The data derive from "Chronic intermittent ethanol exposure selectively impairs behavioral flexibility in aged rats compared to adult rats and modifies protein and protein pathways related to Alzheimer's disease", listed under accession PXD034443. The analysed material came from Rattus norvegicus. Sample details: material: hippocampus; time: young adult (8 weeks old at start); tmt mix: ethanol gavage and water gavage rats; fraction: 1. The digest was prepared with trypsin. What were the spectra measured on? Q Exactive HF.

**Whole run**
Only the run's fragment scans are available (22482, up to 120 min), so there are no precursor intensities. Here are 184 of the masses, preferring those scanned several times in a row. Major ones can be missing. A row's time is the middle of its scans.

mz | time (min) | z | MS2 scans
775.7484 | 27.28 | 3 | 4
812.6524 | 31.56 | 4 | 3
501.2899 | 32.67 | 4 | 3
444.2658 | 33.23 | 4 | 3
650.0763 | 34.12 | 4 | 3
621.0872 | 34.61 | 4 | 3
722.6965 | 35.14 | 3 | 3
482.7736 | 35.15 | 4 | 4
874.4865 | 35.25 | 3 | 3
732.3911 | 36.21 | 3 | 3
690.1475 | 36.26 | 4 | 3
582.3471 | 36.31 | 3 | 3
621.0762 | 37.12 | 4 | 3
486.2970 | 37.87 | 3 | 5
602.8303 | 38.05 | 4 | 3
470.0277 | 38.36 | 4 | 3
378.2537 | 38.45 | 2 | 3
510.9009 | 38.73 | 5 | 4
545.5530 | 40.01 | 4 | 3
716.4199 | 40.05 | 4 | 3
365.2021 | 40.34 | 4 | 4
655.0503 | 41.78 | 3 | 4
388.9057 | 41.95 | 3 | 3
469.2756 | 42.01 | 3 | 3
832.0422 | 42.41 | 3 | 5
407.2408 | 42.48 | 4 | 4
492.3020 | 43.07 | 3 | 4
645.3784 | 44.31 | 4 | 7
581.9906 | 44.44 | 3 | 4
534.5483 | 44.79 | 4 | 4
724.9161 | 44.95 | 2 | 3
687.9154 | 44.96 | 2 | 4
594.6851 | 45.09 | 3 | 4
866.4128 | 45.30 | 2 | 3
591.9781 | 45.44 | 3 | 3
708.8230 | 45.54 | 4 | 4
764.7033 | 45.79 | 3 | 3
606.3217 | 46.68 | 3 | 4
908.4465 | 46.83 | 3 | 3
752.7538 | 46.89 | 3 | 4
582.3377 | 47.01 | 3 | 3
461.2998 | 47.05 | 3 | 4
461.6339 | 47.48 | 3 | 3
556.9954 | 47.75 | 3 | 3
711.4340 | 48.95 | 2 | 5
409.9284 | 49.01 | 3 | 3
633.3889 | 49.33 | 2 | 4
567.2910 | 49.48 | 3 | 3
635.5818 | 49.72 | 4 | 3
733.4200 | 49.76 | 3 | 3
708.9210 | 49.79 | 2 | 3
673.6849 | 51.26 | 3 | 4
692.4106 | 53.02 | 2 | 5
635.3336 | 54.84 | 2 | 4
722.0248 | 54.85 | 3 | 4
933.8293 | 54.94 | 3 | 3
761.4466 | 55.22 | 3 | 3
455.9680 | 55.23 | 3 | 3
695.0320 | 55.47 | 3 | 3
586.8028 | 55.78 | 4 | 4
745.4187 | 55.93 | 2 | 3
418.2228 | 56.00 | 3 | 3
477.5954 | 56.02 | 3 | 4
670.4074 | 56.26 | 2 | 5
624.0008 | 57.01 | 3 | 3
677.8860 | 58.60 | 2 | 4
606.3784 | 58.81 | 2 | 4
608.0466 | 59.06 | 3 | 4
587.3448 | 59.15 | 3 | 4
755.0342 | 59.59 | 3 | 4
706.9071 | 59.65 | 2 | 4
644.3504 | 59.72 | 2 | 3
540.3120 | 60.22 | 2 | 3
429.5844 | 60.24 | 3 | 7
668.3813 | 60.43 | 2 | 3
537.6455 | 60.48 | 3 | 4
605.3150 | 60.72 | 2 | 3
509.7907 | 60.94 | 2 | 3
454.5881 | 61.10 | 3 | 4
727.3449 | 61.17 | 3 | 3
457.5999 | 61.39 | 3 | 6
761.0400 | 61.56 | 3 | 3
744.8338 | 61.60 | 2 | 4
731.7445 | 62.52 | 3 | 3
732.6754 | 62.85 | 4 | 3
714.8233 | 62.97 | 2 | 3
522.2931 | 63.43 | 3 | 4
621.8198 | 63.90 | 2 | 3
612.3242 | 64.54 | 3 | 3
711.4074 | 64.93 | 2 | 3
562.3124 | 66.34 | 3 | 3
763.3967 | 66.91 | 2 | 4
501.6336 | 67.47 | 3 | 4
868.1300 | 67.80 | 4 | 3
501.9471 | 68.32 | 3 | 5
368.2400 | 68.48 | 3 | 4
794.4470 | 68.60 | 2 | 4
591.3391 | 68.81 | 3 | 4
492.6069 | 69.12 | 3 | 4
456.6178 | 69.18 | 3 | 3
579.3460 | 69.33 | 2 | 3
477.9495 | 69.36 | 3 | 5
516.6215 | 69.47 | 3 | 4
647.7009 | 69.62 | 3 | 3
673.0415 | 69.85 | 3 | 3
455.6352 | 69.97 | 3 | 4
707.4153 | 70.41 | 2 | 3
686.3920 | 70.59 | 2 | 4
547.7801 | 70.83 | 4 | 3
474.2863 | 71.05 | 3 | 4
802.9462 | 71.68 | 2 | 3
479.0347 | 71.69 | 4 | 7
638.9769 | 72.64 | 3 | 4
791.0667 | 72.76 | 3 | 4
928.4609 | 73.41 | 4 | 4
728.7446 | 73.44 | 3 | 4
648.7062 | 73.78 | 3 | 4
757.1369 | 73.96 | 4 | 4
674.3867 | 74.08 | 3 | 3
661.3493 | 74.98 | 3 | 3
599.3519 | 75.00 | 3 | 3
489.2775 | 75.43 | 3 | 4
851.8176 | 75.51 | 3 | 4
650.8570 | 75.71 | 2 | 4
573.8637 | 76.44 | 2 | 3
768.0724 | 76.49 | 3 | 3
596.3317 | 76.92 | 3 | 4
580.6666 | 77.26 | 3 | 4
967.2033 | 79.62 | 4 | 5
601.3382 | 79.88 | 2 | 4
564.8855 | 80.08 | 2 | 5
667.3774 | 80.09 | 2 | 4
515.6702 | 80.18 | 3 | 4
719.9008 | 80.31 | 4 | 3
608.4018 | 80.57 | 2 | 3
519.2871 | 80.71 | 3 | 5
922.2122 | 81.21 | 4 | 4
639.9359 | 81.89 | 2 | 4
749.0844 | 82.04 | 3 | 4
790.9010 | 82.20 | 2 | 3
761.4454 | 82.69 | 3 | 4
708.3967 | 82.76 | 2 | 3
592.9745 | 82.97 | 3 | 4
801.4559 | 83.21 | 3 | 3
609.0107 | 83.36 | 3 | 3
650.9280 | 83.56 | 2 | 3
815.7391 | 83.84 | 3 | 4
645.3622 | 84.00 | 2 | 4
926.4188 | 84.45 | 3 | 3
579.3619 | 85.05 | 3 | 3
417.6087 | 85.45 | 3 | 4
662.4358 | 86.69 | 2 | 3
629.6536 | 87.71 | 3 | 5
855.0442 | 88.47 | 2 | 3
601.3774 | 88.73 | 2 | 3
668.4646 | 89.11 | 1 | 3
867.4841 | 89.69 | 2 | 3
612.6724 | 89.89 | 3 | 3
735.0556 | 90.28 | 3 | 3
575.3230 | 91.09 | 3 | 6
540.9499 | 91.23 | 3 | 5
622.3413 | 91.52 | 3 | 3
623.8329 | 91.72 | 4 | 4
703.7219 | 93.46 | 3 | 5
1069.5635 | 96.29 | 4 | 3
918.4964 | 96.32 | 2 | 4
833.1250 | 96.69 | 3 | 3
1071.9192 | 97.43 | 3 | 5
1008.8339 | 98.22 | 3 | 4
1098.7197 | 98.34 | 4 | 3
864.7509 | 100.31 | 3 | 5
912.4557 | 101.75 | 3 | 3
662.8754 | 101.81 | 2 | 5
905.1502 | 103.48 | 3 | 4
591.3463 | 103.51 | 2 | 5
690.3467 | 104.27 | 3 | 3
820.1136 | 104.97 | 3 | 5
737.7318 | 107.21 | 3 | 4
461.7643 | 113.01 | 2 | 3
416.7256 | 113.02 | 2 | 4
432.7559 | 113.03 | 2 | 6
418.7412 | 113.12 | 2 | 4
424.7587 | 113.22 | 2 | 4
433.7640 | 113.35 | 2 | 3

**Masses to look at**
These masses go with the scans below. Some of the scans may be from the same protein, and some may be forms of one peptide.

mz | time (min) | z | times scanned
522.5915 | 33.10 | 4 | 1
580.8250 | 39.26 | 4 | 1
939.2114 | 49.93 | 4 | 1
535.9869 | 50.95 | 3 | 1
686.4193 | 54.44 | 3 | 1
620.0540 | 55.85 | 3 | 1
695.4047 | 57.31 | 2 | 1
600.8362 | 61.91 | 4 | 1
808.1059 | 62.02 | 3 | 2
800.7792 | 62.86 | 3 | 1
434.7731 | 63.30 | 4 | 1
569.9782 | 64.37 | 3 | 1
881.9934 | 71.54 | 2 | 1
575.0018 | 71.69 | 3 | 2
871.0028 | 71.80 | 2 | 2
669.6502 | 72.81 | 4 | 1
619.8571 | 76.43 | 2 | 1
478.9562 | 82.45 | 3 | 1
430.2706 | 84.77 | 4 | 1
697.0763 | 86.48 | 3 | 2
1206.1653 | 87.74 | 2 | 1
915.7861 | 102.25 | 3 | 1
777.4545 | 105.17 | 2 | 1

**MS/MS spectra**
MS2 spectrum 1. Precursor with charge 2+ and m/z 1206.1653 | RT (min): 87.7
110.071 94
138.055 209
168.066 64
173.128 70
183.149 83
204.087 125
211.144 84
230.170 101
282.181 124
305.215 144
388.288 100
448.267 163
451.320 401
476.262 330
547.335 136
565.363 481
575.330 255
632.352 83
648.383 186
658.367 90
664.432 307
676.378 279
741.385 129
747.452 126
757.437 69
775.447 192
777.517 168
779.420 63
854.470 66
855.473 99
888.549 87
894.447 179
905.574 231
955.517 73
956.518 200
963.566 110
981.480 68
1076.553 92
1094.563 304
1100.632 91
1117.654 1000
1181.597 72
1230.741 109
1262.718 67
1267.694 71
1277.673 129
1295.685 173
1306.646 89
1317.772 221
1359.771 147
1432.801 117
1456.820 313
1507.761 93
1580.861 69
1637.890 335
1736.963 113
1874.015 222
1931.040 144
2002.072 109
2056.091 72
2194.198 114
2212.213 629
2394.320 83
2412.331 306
Peak identities: 451.320: y1, 565.363: y2, 664.432: y3, 777.517: y4, 905.574: y5, 1117.654: y7, 1230.741: y8, 1317.772: y9, 1432.801: y10, 676.378: b7, 775.447: b8, 1094.563: b11, 1181.597: b12, 888.549: y5-NH3, 1100.632: y7-NH3, 956.518: y15-H2O++, 2194.198: y18-NH3, 658.367: b7-H2O, 757.437: b8-H2O, 1076.553: b11-H2O, 173.128: a2, 648.383: a7, 747.452: a8, 183.149: internal PL-CO, 211.144: internal PL, 282.181: internal PLA, 476.262: internal PLAGH, 575.330: internal PLAGHV, 110.071: imm. H, 305.215: tag ion
Suggested sequence: TVPLAGHVGFDSLPDQLVNK(+304.21)
Match confidence: near certain

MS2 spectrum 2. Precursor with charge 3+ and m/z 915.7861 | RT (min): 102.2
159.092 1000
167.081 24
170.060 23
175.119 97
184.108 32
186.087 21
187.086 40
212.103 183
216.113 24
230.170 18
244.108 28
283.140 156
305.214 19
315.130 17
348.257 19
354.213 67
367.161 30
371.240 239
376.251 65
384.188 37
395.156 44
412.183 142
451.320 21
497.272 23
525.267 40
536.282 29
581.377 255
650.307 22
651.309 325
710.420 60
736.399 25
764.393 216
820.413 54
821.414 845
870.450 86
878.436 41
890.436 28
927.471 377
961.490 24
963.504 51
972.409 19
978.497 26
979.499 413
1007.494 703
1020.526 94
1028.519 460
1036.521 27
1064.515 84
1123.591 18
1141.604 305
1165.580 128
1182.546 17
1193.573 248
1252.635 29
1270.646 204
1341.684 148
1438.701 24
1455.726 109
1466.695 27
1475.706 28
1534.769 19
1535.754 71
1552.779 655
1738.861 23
Peak identities: 175.119: y1, 371.240: y3, 581.377: y5, 710.420: y6, 870.450: y7, 927.471: y8, 1028.519: y9, 1141.604: y10, 1270.646: y11, 1341.684: y12, 1455.726: y13, 1552.779: y14, 1738.861: y15, 376.251: b1, 536.282: b2, 651.309: b3, 764.393: b4, 821.414: b5, 1007.494: b6, 1193.573: b7, 1475.706: b10, 354.213: y3-NH3, 1123.591: y10-H2O, 1252.635: y11-H2O, 1438.701: y13-NH3, 1534.769: y14-H2O, 1535.754: y14-NH3, 348.257: a1, 736.399: a4, 979.499: a6, 1165.580: a7, 184.108: internal PN-CO, 186.087: internal NA, 212.103: internal PN, 216.113: internal GW-CO, 244.108: internal GW, 283.140: internal PNA, 315.130: internal NAE, 412.183: internal PNAE, 525.267: internal PNAEL, 159.092: imm. W, 305.214: tag ion
Suggested sequence: (+304.21)-AC(+57.02)DLGWWPNAELTGC(+57.02)EPIPVR
Match confidence: near certain

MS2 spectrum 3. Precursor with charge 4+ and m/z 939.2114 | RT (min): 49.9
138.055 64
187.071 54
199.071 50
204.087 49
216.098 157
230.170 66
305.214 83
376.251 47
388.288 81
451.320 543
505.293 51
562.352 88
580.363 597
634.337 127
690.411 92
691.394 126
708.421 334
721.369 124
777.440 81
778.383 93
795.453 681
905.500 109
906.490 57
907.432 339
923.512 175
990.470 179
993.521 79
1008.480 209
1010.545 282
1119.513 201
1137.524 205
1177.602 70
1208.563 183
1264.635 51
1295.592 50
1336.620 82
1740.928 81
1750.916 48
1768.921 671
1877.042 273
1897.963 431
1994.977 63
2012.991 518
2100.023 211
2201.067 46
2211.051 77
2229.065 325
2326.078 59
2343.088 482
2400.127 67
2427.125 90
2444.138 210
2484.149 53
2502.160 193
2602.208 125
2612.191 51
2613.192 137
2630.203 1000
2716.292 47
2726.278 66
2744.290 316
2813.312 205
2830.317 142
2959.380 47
Peak identities: 451.320: y1, 580.363: y2, 708.421: y3, 795.453: y4, 923.512: y5, 1010.545: y6, 376.251: b1, 505.293: b2, 634.337: b3, 721.369: b4, 778.383: b5, 907.432: b6, 1008.480: b7, 1137.524: b8, 1208.563: b9, 1336.620: b10, 1768.921: b11, 1897.963: b12, 2012.991: b13, 2100.023: b14, 2229.065: b15, 2502.160: b18, 2744.290: b20, 2959.380: b22, 562.352: y2-H2O, 690.411: y3-H2O, 691.394: y3-NH3, 777.440: y4-H2O, 905.500: y5-H2O, 906.490: y5-NH3, 993.521: y6-NH3, 1264.635: y17-H2O++, 990.470: b7-H2O, 1119.513: b8-H2O, 1750.916: b11-H2O, 1994.977: b13-H2O, 2211.051: b15-H2O, 2326.078: b16-H2O, 2427.125: b17-H2O, 2484.149: b18-H2O, 2613.192: b19-H2O, 2726.278: b20-H2O, 2813.312: b21-H2O, 1740.928: a11, 2201.067: a15, 2716.292: a20, 187.071: internal GE, 216.098: internal SQ, 305.214: tag ion
Suggested sequence: (+304.21)-AEESGETEAQK(+304.21)EDSEDTGELSQSQEK(+304.21)
Match confidence: near certain

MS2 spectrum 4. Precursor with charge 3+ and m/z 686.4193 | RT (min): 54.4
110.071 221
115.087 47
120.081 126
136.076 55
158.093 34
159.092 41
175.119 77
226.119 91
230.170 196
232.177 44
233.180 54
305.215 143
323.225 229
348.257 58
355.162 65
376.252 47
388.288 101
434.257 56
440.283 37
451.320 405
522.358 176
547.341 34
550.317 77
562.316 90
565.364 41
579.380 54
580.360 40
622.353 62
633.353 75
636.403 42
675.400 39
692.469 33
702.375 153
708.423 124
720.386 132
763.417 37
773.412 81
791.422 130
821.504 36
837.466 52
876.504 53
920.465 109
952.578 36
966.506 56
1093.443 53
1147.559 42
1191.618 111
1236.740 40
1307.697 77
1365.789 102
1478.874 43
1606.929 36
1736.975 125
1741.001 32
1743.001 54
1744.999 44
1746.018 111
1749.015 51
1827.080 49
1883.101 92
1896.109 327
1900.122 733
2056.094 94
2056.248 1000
Peak identities: 451.320: y1, 579.380: y2, 692.469: y3, 821.504: y4, 434.257: b1, 547.341: b2, 675.400: b3, 1236.740: b5, 1365.789: b6, 1478.874: b7, 1606.929: b8, 305.215: tag ion
Suggested sequence: (+304.21)-ELQK(+304.21)EEIQK(+304.21)
Match confidence: very likely

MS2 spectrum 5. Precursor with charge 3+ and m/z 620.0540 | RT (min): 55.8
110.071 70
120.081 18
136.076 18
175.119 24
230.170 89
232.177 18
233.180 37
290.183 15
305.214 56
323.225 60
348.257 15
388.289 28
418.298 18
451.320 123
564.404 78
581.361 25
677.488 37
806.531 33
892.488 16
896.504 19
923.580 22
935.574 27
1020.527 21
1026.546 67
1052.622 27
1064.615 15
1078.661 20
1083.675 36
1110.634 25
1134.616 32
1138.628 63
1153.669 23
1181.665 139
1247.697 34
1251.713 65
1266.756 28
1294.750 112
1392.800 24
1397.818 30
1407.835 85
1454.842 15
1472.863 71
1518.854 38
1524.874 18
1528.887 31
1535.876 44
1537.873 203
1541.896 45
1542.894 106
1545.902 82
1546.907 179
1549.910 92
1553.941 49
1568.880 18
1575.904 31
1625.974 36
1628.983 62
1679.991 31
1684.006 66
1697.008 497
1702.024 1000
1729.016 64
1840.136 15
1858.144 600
Peak identities: 451.320: y1, 564.404: y2, 677.488: y3, 806.531: y4, 935.574: y5, 1064.615: y6, 923.580: b3, 1052.622: b4, 1181.665: b5, 1294.750: b6, 1407.835: b7, 1153.669: a5, 1266.756: a6, 1858.144: p, 305.214: tag ion
Suggested sequence: (+304.21)-GK(+304.21)EEEILK(+304.21)
Match confidence: very likely

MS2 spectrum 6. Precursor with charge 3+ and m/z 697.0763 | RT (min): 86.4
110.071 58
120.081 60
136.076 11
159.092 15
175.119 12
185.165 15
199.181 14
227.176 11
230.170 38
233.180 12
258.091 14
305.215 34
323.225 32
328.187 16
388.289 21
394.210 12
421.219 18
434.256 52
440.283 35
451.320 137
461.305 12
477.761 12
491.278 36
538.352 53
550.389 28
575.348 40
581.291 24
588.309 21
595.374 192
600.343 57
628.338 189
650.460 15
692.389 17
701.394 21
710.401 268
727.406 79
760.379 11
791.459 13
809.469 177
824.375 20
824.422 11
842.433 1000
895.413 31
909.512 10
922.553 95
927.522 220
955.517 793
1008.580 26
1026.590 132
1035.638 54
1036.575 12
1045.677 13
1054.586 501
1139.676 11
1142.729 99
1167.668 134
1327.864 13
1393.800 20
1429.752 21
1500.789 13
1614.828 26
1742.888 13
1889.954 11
Peak identities: 451.320: y1, 538.352: y2, 595.374: y3, 710.401: y4, 809.469: y5, 922.553: y6, 1035.638: y7, 434.256: b1, 491.278: b2, 628.338: b3, 727.406: b4, 842.433: b5, 955.517: b6, 1054.586: b7, 1167.668: b8, 692.389: y4-H2O, 791.459: y5-H2O, 824.422: b5-H2O, 1036.575: b7-H2O, 600.343: a3, 927.522: a6, 1026.590: a7, 1139.676: a8, 199.181: internal LL-CO, 227.176: internal LL, 328.187: internal VDL, 110.071: imm. H, 305.215: tag ion
Suggested sequence: (+304.21)-EGHVDLVLLVDGSK(+304.21)
Match confidence: near certain

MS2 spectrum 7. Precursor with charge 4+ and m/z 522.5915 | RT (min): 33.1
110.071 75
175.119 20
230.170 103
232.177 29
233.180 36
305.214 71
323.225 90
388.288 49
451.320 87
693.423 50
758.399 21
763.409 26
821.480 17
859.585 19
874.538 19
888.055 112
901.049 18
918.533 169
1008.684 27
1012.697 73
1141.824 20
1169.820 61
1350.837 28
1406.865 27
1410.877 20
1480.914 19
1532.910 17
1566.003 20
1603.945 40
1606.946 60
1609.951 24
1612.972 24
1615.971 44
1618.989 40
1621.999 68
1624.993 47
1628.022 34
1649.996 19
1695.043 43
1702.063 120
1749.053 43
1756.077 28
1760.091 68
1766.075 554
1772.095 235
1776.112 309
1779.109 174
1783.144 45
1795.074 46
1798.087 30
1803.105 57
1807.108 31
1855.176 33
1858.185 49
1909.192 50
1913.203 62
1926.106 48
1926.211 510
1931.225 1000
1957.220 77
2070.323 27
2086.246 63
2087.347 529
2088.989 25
Peak identities: 451.320: y1, 693.423: y4, 821.480: y6, 918.533: y7, 1350.837: y8, 1169.820: b2, 1566.003: b7, 1141.824: a2, 2087.347: p, 305.214: tag ion
Suggested sequence: (+304.21)-K(+304.21)K(+304.21)PGAGNAK(+304.21)
Match confidence: very likely

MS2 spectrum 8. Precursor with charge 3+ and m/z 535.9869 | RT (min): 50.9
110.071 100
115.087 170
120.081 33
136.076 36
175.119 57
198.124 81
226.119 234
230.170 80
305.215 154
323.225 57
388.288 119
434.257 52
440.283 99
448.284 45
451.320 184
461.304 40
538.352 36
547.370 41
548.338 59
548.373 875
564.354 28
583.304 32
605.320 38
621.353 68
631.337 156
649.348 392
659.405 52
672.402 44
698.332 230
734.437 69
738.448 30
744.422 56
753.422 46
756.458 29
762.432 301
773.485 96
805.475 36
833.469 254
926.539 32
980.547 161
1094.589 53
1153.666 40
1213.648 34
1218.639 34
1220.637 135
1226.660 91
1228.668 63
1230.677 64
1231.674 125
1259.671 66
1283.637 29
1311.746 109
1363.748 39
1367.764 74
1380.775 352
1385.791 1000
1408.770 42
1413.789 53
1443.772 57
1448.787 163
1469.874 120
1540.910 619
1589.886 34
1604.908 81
Peak identities: 451.320: y1, 548.373: y2, 773.485: y4, 434.257: b1, 649.348: b4, 762.432: b5, 833.469: b6, 659.405: y3-NH3, 756.458: y4-NH3, 631.337: b4-H2O, 744.422: b5-H2O, 621.353: a4, 734.437: a5, 805.475: a6, 305.215: tag ion
Suggested sequence: (+304.21)-EGGTLAPQPK(+304.21)
Match confidence: near certain

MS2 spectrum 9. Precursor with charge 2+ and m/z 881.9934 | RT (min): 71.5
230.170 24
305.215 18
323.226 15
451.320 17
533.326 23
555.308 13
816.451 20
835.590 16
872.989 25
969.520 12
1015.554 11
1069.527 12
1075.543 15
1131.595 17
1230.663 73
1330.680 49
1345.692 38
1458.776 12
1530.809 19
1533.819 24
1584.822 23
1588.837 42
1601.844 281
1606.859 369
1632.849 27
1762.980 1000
Peak identities: 451.320: y1, 1131.595: y9, 1230.663: y10, 1345.692: y11, 533.326: b2, 969.520: b6, 872.989: p-H2O++, 1762.980: p, 305.215: tag ion
Suggested sequence: (+304.21)-IDVSVEAASGGK(+304.21), carrying a sodium ion in place of a proton (+21.982 Da) at an undetermined site
Match confidence: toss-up

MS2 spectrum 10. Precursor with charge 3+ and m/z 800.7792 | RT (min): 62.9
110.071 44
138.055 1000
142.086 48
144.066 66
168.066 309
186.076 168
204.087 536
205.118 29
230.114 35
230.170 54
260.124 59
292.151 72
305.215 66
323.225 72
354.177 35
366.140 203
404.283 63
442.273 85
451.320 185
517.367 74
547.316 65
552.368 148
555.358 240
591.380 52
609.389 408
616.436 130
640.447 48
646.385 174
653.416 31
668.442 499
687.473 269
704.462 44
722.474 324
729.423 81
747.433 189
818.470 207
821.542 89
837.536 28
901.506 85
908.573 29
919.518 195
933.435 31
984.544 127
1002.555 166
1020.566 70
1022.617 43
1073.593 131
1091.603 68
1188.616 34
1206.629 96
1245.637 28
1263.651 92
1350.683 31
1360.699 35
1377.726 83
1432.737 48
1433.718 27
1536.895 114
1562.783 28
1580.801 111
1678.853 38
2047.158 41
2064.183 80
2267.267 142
Peak identities: 451.320: y1, 552.368: y2, 609.389: y3, 722.474: y4, 821.542: y5, 547.316: b2, 646.385: b3, 747.433: b4, 818.470: b5, 919.518: b6, 1020.566: b7, 1091.603: b8, 1206.629: b9, 1263.651: b10, 1350.683: b11, 1678.853: b14, 591.380: y3-H2O, 704.462: y4-H2O, 729.423: b4-H2O, 901.506: b6-H2O, 1002.555: b7-H2O, 1073.593: b8-H2O, 1188.616: b9-H2O, 1245.637: b10-H2O, 1433.718: b12-H2O, 305.215: tag ion
Suggested sequence: (+304.21)-NQVTATTADGSTQVIGTK(+304.21)
Match confidence: near certain

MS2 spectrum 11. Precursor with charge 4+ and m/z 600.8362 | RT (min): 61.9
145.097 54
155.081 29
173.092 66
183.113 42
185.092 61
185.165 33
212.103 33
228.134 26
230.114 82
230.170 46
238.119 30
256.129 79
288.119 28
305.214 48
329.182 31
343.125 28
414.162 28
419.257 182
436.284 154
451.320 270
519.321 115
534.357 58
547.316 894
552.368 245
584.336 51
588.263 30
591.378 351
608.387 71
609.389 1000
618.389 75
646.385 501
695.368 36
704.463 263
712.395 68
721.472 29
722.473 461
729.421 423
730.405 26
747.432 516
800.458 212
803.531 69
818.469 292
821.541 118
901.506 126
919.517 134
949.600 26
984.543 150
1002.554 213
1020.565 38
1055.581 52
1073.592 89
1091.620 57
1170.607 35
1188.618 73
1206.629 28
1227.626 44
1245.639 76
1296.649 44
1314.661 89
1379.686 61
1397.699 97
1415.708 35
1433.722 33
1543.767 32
The same neutral mass as scan 10, in a different charge state. Shared peaks include that scan's b6, b7, b9, y1, y2, y3, y4 and y5.
Peak identities: 451.320: y1, 552.368: y2, 609.389: y3, 722.473: y4, 821.541: y5, 949.600: y6, 419.257: b1, 547.316: b2, 646.385: b3, 747.432: b4, 818.469: b5, 919.517: b6, 1020.565: b7, 1206.629: b9, 534.357: y2-H2O, 591.378: y3-H2O, 704.463: y4-H2O, 803.531: y5-H2O, 729.421: b4-H2O, 730.405: b4-NH3, 800.458: b5-H2O, 901.506: b6-H2O, 1002.554: b7-H2O, 1073.592: b8-H2O, 1188.618: b9-H2O, 1245.639: b10-H2O, 1433.722: b12-H2O, 519.321: a2, 618.389: a3, 145.097: internal TA-CO, 155.081: internal TA-H2O, 173.092: internal TA, 212.103: internal TQ-H2O, 228.134: internal QV, 230.114: internal TQ, 288.119: internal TAD, 329.182: internal QVT, 305.214: tag ion
Suggested sequence: (+304.21)-NQVTATTADGSTQVIGTK(+304.21)
Match confidence: near certain

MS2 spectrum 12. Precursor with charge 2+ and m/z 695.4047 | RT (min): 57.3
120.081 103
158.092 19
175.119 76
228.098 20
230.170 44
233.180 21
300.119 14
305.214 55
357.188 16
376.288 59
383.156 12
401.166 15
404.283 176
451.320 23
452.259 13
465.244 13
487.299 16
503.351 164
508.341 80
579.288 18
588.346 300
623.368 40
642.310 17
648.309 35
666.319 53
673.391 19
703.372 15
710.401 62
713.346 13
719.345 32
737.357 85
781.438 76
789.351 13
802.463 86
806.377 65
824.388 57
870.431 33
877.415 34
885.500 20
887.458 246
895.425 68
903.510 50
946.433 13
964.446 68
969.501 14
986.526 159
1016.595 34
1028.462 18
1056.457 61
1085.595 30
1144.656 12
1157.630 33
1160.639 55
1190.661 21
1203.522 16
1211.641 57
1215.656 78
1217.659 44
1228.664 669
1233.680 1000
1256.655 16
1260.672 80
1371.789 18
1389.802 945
Peak identities: 175.119: y1, 487.299: y4, 588.346: y5, 703.372: y6, 887.458: y8, 986.526: y9, 404.283: b1, 503.351: b2, 802.463: b5, 903.510: b6, 1016.595: b7, 1144.656: b8, 158.092: y1-NH3, 357.188: y3-NH3, 870.431: y8-NH3, 969.501: y9-NH3, 885.500: b6-H2O, 376.288: a1, 1389.802: p, 300.119: internal PSD, 401.166: internal PSDT, 642.310: internal PSDTLQ, 305.214: tag ion
Suggested sequence: (+304.21)-VVPSDTLQAR
Match confidence: near certain

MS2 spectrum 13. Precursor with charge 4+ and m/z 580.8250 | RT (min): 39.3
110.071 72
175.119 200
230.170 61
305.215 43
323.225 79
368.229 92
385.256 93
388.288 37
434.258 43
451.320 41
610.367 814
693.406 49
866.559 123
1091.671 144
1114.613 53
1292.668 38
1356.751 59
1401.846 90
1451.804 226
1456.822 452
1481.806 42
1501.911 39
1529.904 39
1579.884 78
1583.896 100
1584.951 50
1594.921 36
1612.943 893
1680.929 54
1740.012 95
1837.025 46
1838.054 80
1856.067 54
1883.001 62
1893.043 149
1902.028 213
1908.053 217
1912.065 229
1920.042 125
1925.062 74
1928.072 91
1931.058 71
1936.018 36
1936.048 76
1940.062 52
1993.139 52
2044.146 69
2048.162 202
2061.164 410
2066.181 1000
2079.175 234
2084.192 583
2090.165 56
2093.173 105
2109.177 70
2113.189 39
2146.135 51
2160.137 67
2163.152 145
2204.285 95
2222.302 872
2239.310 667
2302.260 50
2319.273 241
Peak identities: 175.119: y1, 385.256: y3, 610.367: y5, 434.258: b1, 866.559: b2, 1091.671: b4, 1401.846: b7, 1529.904: b8, 1936.018: b11, 368.229: y3-NH3, 693.406: y6-H3PO4, 1356.751: y12-H3PO4, 1612.943: b9-H3PO4, 1838.054: b11-H3PO4, 1501.911: a8, 305.215: tag ion
Suggested sequence: (+304.21)-EK(+304.21)PQPGRQT(+79.97)PQPLR
Match confidence: near certain

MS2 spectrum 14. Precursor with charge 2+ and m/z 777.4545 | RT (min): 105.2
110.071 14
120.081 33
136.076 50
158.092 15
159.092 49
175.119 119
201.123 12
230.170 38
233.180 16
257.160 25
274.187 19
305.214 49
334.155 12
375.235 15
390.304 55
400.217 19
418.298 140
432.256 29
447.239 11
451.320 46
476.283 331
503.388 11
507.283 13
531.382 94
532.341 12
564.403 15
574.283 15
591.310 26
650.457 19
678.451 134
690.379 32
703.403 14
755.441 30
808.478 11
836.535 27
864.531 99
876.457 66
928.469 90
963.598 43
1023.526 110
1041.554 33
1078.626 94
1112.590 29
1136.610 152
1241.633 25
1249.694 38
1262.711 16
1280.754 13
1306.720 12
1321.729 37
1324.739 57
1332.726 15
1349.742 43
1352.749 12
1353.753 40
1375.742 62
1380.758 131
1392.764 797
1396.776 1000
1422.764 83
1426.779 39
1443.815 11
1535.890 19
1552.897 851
Peak identities: 175.119: y1, 274.187: y2, 375.235: y3, 476.283: y4, 591.310: y5, 690.379: y6, 876.457: y7, 1023.526: y8, 1136.610: y9, 418.298: b1, 531.382: b2, 678.451: b3, 864.531: b4, 963.598: b5, 1078.626: b6, 158.092: y1-NH3, 257.160: y2-NH3, 574.283: y5-NH3, 1262.711: b8-H2O, 390.304: a1, 503.388: a2, 650.457: a3, 836.535: a4, 447.239: internal LFW, 120.081: imm. F, 159.092: imm. W, 305.214: tag ion
Suggested sequence: (+304.21)-LLFWVDTTVR
Match confidence: near certain

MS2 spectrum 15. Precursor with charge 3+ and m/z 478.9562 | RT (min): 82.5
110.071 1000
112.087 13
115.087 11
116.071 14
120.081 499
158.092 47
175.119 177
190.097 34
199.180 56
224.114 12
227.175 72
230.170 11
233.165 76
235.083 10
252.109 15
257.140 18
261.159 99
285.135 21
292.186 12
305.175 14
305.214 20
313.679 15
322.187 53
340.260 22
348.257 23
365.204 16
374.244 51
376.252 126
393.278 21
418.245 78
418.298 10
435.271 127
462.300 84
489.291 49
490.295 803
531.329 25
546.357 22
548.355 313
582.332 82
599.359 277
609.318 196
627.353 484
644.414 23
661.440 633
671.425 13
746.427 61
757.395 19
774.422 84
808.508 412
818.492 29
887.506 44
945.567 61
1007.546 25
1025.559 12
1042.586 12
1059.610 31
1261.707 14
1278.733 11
Peak identities: 175.119: y1, 322.187: y2, 435.271: y3, 548.355: y4, 661.440: y5, 808.508: y6, 945.567: y7, 1059.610: y8, 376.252: b1, 490.295: b2, 627.353: b3, 774.422: b4, 887.506: b5, 158.092: y1-NH3, 418.245: y3-NH3, 531.329: y4-NH3, 644.414: y5-NH3, 1042.586: y8-NH3, 305.175: b3-H2O++, 757.395: b4-NH3, 348.257: a1, 462.300: a2, 599.359: a3, 746.427: a4, 199.180: internal LI-CO, 224.114: internal NH-CO, 227.175: internal LI, 233.165: internal FL-CO, 252.109: internal NH, 257.140: internal HF-CO, 261.159: internal FL, 285.135: internal HF, 340.260: internal LIL, 374.244: internal FLI, 110.071: imm. H, 112.087: imm. R-NH3, 120.081: imm. F, 305.214: tag ion
Suggested sequence: (+304.21)-ANHFLILFR
Match confidence: near certain

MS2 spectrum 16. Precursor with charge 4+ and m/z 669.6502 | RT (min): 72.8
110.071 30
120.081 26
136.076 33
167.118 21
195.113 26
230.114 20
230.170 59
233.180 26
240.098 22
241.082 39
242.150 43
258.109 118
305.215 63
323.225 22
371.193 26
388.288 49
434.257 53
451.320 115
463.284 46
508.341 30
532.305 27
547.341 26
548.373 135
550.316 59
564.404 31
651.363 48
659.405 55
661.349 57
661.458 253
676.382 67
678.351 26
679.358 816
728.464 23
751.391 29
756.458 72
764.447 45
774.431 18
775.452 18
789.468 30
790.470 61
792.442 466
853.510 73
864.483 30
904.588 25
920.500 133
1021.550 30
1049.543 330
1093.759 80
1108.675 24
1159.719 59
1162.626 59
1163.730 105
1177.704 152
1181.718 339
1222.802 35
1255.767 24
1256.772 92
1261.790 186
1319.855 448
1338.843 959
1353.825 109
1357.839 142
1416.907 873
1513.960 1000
Peak identities: 451.320: y1, 564.404: y2, 661.458: y3, 1093.759: y4, 1222.802: y5, 1319.855: y6, 1416.907: y7, 1513.960: y8, 463.284: b2, 550.316: b3, 679.358: b4, 792.442: b5, 920.500: b6, 1049.543: b7, 1162.626: b8, 532.305: b3-H2O, 661.349: b4-H2O, 774.431: b5-H2O, 651.363: a4, 764.447: a5, 1021.550: a7, 167.118: internal PP-CO, 195.113: internal PP, 230.114: internal QE-CO, 240.098: internal QE-H2O, 242.150: internal IQ, 258.109: internal QE, 371.193: internal EIQ, 659.405: internal PEK(+304.21), 756.458: internal PPEK(+304.21), 853.510: internal PPPEK(+304.21), 305.215: tag ion
Suggested sequence: (+304.21)-GTSEIQELPPPEK(+304.21)PLK(+304.21)
Match confidence: near certain

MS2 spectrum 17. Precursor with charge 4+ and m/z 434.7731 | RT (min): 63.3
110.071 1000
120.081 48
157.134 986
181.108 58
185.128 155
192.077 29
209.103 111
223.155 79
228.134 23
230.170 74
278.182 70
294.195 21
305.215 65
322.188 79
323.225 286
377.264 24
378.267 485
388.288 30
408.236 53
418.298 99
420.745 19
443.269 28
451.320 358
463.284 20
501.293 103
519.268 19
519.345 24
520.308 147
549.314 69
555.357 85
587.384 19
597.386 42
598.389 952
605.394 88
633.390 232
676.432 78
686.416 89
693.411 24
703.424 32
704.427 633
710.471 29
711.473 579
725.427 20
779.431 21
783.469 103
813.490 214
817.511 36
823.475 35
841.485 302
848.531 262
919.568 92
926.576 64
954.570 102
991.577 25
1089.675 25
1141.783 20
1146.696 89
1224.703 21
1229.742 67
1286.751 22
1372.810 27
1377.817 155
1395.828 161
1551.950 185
Peak identities: 451.320: y1, 598.389: y2, 711.473: y3, 848.531: y4, 919.568: y5, 1089.675: y7, 1146.696: y8, 704.427: b5, 817.511: b6, 1229.742: y9-H2O, 686.416: b5-H2O, 676.432: a5, 157.134: internal IA-CO, 181.108: internal AH-CO, 185.128: internal IA, 209.103: internal AH, 228.134: internal GGI, 322.188: internal IAH, 110.071: imm. H, 120.081: imm. F, 305.215: tag ion
Suggested sequence: (+304.21)-ALTGGIAHLFK(+304.21)
Match confidence: near certain

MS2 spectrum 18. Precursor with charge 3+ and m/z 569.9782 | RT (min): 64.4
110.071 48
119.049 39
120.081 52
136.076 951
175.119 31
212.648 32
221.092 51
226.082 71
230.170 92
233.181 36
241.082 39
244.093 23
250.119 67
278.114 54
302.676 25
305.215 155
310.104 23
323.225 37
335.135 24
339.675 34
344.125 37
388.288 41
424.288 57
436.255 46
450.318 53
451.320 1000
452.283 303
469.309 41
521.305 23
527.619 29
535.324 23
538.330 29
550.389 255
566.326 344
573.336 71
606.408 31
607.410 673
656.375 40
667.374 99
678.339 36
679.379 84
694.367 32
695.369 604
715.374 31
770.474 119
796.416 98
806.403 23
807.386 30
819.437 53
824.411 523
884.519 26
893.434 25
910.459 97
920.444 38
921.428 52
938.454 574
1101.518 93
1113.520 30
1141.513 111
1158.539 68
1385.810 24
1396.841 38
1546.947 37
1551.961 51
Peak identities: 451.320: y1, 550.389: y2, 607.410: y3, 770.474: y4, 884.519: y5, 452.283: b1, 566.326: b2, 695.369: b3, 824.411: b4, 938.454: b5, 1101.518: b6, 1158.539: b7, 678.339: b3-NH3, 806.403: b4-H2O, 807.386: b4-NH3, 920.444: b5-H2O, 921.428: b5-NH3, 1141.513: b7-NH3, 424.288: a1, 538.330: a2, 667.374: a3, 796.416: a4, 910.459: a5, 221.092: internal YG, 226.082: internal NE-H2O, 244.093: internal NE, 250.119: internal NY-CO, 278.114: internal NY, 335.135: internal NYG, 120.081: imm. F, 136.076: imm. Y, 305.215: tag ion
Suggested sequence: (+304.21)-FNEENYGVK(+304.21)
Match confidence: near certain

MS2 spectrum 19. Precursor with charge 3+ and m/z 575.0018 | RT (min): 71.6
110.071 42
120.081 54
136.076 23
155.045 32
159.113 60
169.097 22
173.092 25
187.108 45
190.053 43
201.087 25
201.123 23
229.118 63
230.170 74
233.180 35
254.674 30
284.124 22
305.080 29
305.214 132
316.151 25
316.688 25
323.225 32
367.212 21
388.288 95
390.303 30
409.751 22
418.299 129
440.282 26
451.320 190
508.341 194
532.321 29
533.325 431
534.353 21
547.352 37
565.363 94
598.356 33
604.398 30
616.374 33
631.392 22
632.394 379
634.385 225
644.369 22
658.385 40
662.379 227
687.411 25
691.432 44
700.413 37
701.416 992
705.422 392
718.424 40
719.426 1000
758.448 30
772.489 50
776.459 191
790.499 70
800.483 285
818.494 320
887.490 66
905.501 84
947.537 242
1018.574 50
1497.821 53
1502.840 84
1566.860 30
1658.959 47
Peak identities: 451.320: y1, 508.341: y2, 254.674: y2++, 565.363: y3, 634.385: y4, 705.422: y5, 776.459: y6, 905.501: y7, 418.299: b1, 533.325: b2, 632.394: b3, 719.426: b4, 818.494: b5, 947.537: b6, 1018.574: b7, 547.352: y3-H2O, 616.374: y4-H2O, 687.411: y5-H2O, 758.448: y6-H2O, 887.490: y7-H2O, 701.416: b4-H2O, 800.483: b5-H2O, 390.303: a1, 604.398: a3, 691.432: a4, 790.499: a5, 159.113: internal VS-CO, 169.097: internal VS-H2O, 173.092: internal EA-CO, 187.108: internal VS, 201.087: internal EA, 201.123: internal VE-CO, 229.118: internal VE, 316.151: internal SVE, 305.214: tag ion
Suggested sequence: (+304.21)-IDVSVEAAS(-18.01)GGK(+304.21)
Match confidence: very likely

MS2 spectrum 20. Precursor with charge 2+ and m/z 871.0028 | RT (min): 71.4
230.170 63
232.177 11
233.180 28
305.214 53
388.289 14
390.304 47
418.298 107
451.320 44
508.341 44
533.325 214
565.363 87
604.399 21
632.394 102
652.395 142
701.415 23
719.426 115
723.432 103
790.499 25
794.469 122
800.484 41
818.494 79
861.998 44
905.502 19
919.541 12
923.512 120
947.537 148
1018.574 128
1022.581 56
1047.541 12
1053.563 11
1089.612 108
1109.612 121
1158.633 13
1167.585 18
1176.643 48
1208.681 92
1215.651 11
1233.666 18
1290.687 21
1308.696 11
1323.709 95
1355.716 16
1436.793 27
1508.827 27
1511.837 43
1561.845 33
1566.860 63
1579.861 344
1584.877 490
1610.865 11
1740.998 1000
Relative to scan 19, the neutral mass is about 18.01 Da heavier. Shared peaks include that scan's b3, b4, b5, b6, b7, y1, y2 and y3. Shifted by that mass: scan 19's y4 to 652.395, y5 to 723.432, y6 to 794.469, y7 to 923.512.
Peak identities: 451.320: y1, 508.341: y2, 565.363: y3, 652.395: y4, 723.432: y5, 794.469: y6, 923.512: y7, 1022.581: y8, 1109.612: y9, 1208.681: y10, 1323.709: y11, 418.298: b1, 533.325: b2, 632.394: b3, 719.426: b4, 818.494: b5, 947.537: b6, 1018.574: b7, 1089.612: b8, 1176.643: b9, 1233.666: b10, 1290.687: b11, 905.502: y7-H2O, 701.415: b4-H2O, 800.484: b5-H2O, 1158.633: b9-H2O, 1215.651: b10-H2O, 390.304: a1, 604.399: a3, 790.499: a5, 919.541: a6, 861.998: p-H2O++, 1740.998: p, 305.214: tag ion
Suggested sequence: (+304.21)-IDVSVEAASGGK(+304.21)
Match confidence: near certain

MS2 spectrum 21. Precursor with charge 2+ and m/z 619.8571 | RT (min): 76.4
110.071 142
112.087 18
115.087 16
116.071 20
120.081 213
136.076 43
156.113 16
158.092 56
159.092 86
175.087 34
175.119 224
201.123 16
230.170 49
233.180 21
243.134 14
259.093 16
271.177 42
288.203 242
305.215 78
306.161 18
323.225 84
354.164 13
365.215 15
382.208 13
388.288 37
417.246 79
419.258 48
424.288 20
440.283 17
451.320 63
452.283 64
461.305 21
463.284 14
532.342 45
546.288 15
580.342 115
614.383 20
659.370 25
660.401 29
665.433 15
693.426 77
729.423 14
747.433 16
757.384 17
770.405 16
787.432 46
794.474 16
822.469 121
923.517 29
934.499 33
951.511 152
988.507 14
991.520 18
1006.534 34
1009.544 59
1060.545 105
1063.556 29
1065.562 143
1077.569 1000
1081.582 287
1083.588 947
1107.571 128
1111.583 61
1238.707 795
Peak identities: 175.119: y1, 288.203: y2, 417.246: y3, 546.288: y4, 659.370: y5, 787.432: y6, 452.283: b1, 580.342: b2, 693.426: b3, 822.469: b4, 951.511: b5, 158.092: y1-NH3, 271.177: y2-NH3, 770.405: y6-NH3, 424.288: a1, 665.433: a3, 794.474: a4, 923.517: a5, 1238.707: p, 112.087: imm. R-NH3, 120.081: imm. F, 305.215: tag ion
Suggested sequence: (+304.21)-FQLEELR
Match confidence: near certain

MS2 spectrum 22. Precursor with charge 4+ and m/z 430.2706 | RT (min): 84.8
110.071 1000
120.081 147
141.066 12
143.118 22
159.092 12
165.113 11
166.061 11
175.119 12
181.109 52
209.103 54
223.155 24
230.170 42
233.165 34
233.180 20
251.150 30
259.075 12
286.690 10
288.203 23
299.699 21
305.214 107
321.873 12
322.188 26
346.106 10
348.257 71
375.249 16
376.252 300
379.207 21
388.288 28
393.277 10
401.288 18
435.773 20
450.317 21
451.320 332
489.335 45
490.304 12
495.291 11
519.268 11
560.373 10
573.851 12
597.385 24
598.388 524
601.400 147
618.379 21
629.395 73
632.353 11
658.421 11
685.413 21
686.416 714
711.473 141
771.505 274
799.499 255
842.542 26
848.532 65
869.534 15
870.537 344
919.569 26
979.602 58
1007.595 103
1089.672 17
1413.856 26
Relative to scan 17, this peptide measures about 18.01 Da lighter. The peaks in common include scan 17's y1, y2, y3, y4, y5 and y7. Shifted by that mass: scan 17's b5 to 686.416, b6 to 799.499.
Peak identities: 451.320: y1, 598.388: y2, 299.699: y2++, 711.473: y3, 848.532: y4, 919.569: y5, 1089.672: y7, 573.851: y8++, 376.252: b1, 489.335: b2, 629.395: b4, 686.416: b5, 799.499: b6, 870.537: b7, 1007.595: b8, 495.291: b8-H2O++, 348.257: a1, 601.400: a4, 658.421: a5, 771.505: a6, 842.542: a7, 979.602: a8, 141.066: internal T(-18.01)G, 181.109: internal AH-CO, 209.103: internal AH, 223.155: internal HL-CO, 251.150: internal HL, 322.188: internal IAH, 379.207: internal GIAH, 110.071: imm. H, 120.081: imm. F, 305.214: tag ion
Suggested sequence: (+304.21)-ALT(-18.01)GGIAHLFK(+304.21)
Match confidence: very likely

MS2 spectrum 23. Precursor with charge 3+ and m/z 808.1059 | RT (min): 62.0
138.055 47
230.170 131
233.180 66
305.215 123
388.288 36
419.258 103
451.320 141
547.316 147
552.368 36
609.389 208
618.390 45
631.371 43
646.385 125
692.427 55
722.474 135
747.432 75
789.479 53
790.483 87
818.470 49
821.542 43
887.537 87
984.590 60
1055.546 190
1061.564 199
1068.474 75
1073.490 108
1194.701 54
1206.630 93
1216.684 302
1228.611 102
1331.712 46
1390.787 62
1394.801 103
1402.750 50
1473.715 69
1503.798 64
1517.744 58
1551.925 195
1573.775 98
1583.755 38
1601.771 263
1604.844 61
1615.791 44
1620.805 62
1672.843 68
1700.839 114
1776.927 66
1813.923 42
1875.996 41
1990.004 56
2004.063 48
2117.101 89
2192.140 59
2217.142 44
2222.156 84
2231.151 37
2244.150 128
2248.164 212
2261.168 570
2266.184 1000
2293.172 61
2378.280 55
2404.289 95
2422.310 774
Against scan 10, this peptide measures about 21.98 Da heavier. The peaks in common include scan 10's b3, b4, b5, y1, y2, y3, y4 and y5. Shifted by that mass: that scan's b9 to 1228.611, b14 to 1700.839.
Peak identities: 451.320: y1, 552.368: y2, 609.389: y3, 722.474: y4, 821.542: y5, 1194.701: y9, 1331.712: y10, 1402.750: y11, 1503.798: y12, 1604.844: y13, 1776.927: y15, 1875.996: y16, 2004.063: y17, 419.258: b1, 547.316: b2, 646.385: b3, 747.432: b4, 818.470: b5, 1228.611: b9, 1473.715: b12, 1601.771: b13, 1700.839: b14, 1813.923: b15, 1583.755: b13-H2O, 618.390: a3, 1573.775: a13, 1672.843: a14, 2422.310: p, 305.215: tag ion
Suggested sequence: (+304.21)-NQVTATTADGSTQVIGTK(+304.21) with a sodium ion in place of a proton (+21.982 Da) (unlocalised)
Match confidence: very likely

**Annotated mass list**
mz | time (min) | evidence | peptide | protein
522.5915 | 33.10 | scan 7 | (+304.21)-K(+304.21)K(+304.21)PGAGNAK(+304.21) | Grm1 (or a close relative)
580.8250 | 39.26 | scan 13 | (+304.21)-EK(+304.21)PQPGRQT(+79.97)PQPLR | Arhgap21
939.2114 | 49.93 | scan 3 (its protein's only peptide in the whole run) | (+304.21)-AEESGETEAQK(+304.21)EDSEDTGELSQSQEK(+304.21) | Sh3bgr (rests on one peptide)
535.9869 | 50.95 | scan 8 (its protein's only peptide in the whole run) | (+304.21)-EGGTLAPQPK(+304.21) | Rhbdf1 (rests on one peptide)
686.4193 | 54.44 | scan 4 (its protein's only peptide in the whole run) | (+304.21)-ELQK(+304.21)EEIQK(+304.21) | Golga5 (rests on one peptide)
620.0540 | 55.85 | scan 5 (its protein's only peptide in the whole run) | (+304.21)-GK(+304.21)EEEILK(+304.21) | Pop1 (rests on one peptide)
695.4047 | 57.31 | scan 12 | (+304.21)-VVPSDTLQAR | Grm1 (or a close relative)
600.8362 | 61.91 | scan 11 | (+304.21)-NQVTATTADGSTQVIGTK(+304.21) | Dld
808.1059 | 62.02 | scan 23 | (+304.21)-NQVTATTADGSTQVIGTK(+304.21) with a sodium ion in place of a proton (+21.982 Da) (unlocalised) | Dld
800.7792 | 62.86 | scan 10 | (+304.21)-NQVTATTADGSTQVIGTK(+304.21) | Dld
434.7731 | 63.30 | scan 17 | (+304.21)-ALTGGIAHLFK(+304.21) | Dld
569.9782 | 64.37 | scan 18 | (+304.21)-FNEENYGVK(+304.21) | Atxn2l
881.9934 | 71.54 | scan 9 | (+304.21)-IDVSVEAASGGK(+304.21) with a sodium ion in place of a proton (+21.982 Da) (unlocalised) (only a guess) | Dld, if the peptide is right
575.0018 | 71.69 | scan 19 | (+304.21)-IDVSVEAAS(-18.01)GGK(+304.21) | Dld
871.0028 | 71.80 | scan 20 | (+304.21)-IDVSVEAASGGK(+304.21) | Dld
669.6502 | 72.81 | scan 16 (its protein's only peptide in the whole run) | (+304.21)-GTSEIQELPPPEK(+304.21)PLK(+304.21) | Rnf25 (rests on one peptide)
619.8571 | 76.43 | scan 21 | (+304.21)-FQLEELR | Atxn2l
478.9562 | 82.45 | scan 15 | (+304.21)-ANHFLILFR | Camsap3
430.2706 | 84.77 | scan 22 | (+304.21)-ALT(-18.01)GGIAHLFK(+304.21) | Dld
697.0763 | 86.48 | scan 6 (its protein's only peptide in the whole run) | (+304.21)-EGHVDLVLLVDGSK(+304.21) | Matrilin-4 (A6JX79) (rests on one peptide)
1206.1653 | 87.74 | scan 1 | TVPLAGHVGFDSLPDQLVNK(+304.21) | Septin6
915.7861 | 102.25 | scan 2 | (+304.21)-AC(+57.02)DLGWWPNAELTGC(+57.02)EPIPVR | Grm1 (or a close relative)
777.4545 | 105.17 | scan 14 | (+304.21)-LLFWVDTTVR | Camsap3

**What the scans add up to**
- Scans 2, 7 and 12: 3 peptides of Isoform 1B of Metabotropic glutamate receptor 1 (Grm1, P23385-2). These scans cover residues 204-213, 564-584 and 879-887 of its 906 residues. Each could also come from a close relative.
- Scans 10, 11, 17, 19, 20, 22 and 23: 3 peptides of Dihydrolipoyl dehydrogenase, mitochondrial (Dld, Q6P6R2). These scans cover residues 133-143, 160-177 and 289-300 of its 509 residues. Scan 9 may belong here too.
- Scans 14 and 15: 2 peptides of Calmodulin regulated spectrin-associated protein family, member 3 (Camsap3, A0A8I6AHT4). These scans cover residues 169-178 and 1187-1195 of its 1281 residues.
- Scans 18 and 21: 2 peptides of Ataxin 2-like (Atxn2l, A0A0G2JYE0). These scans cover residues 257-265 and 537-543 of its 1096 residues.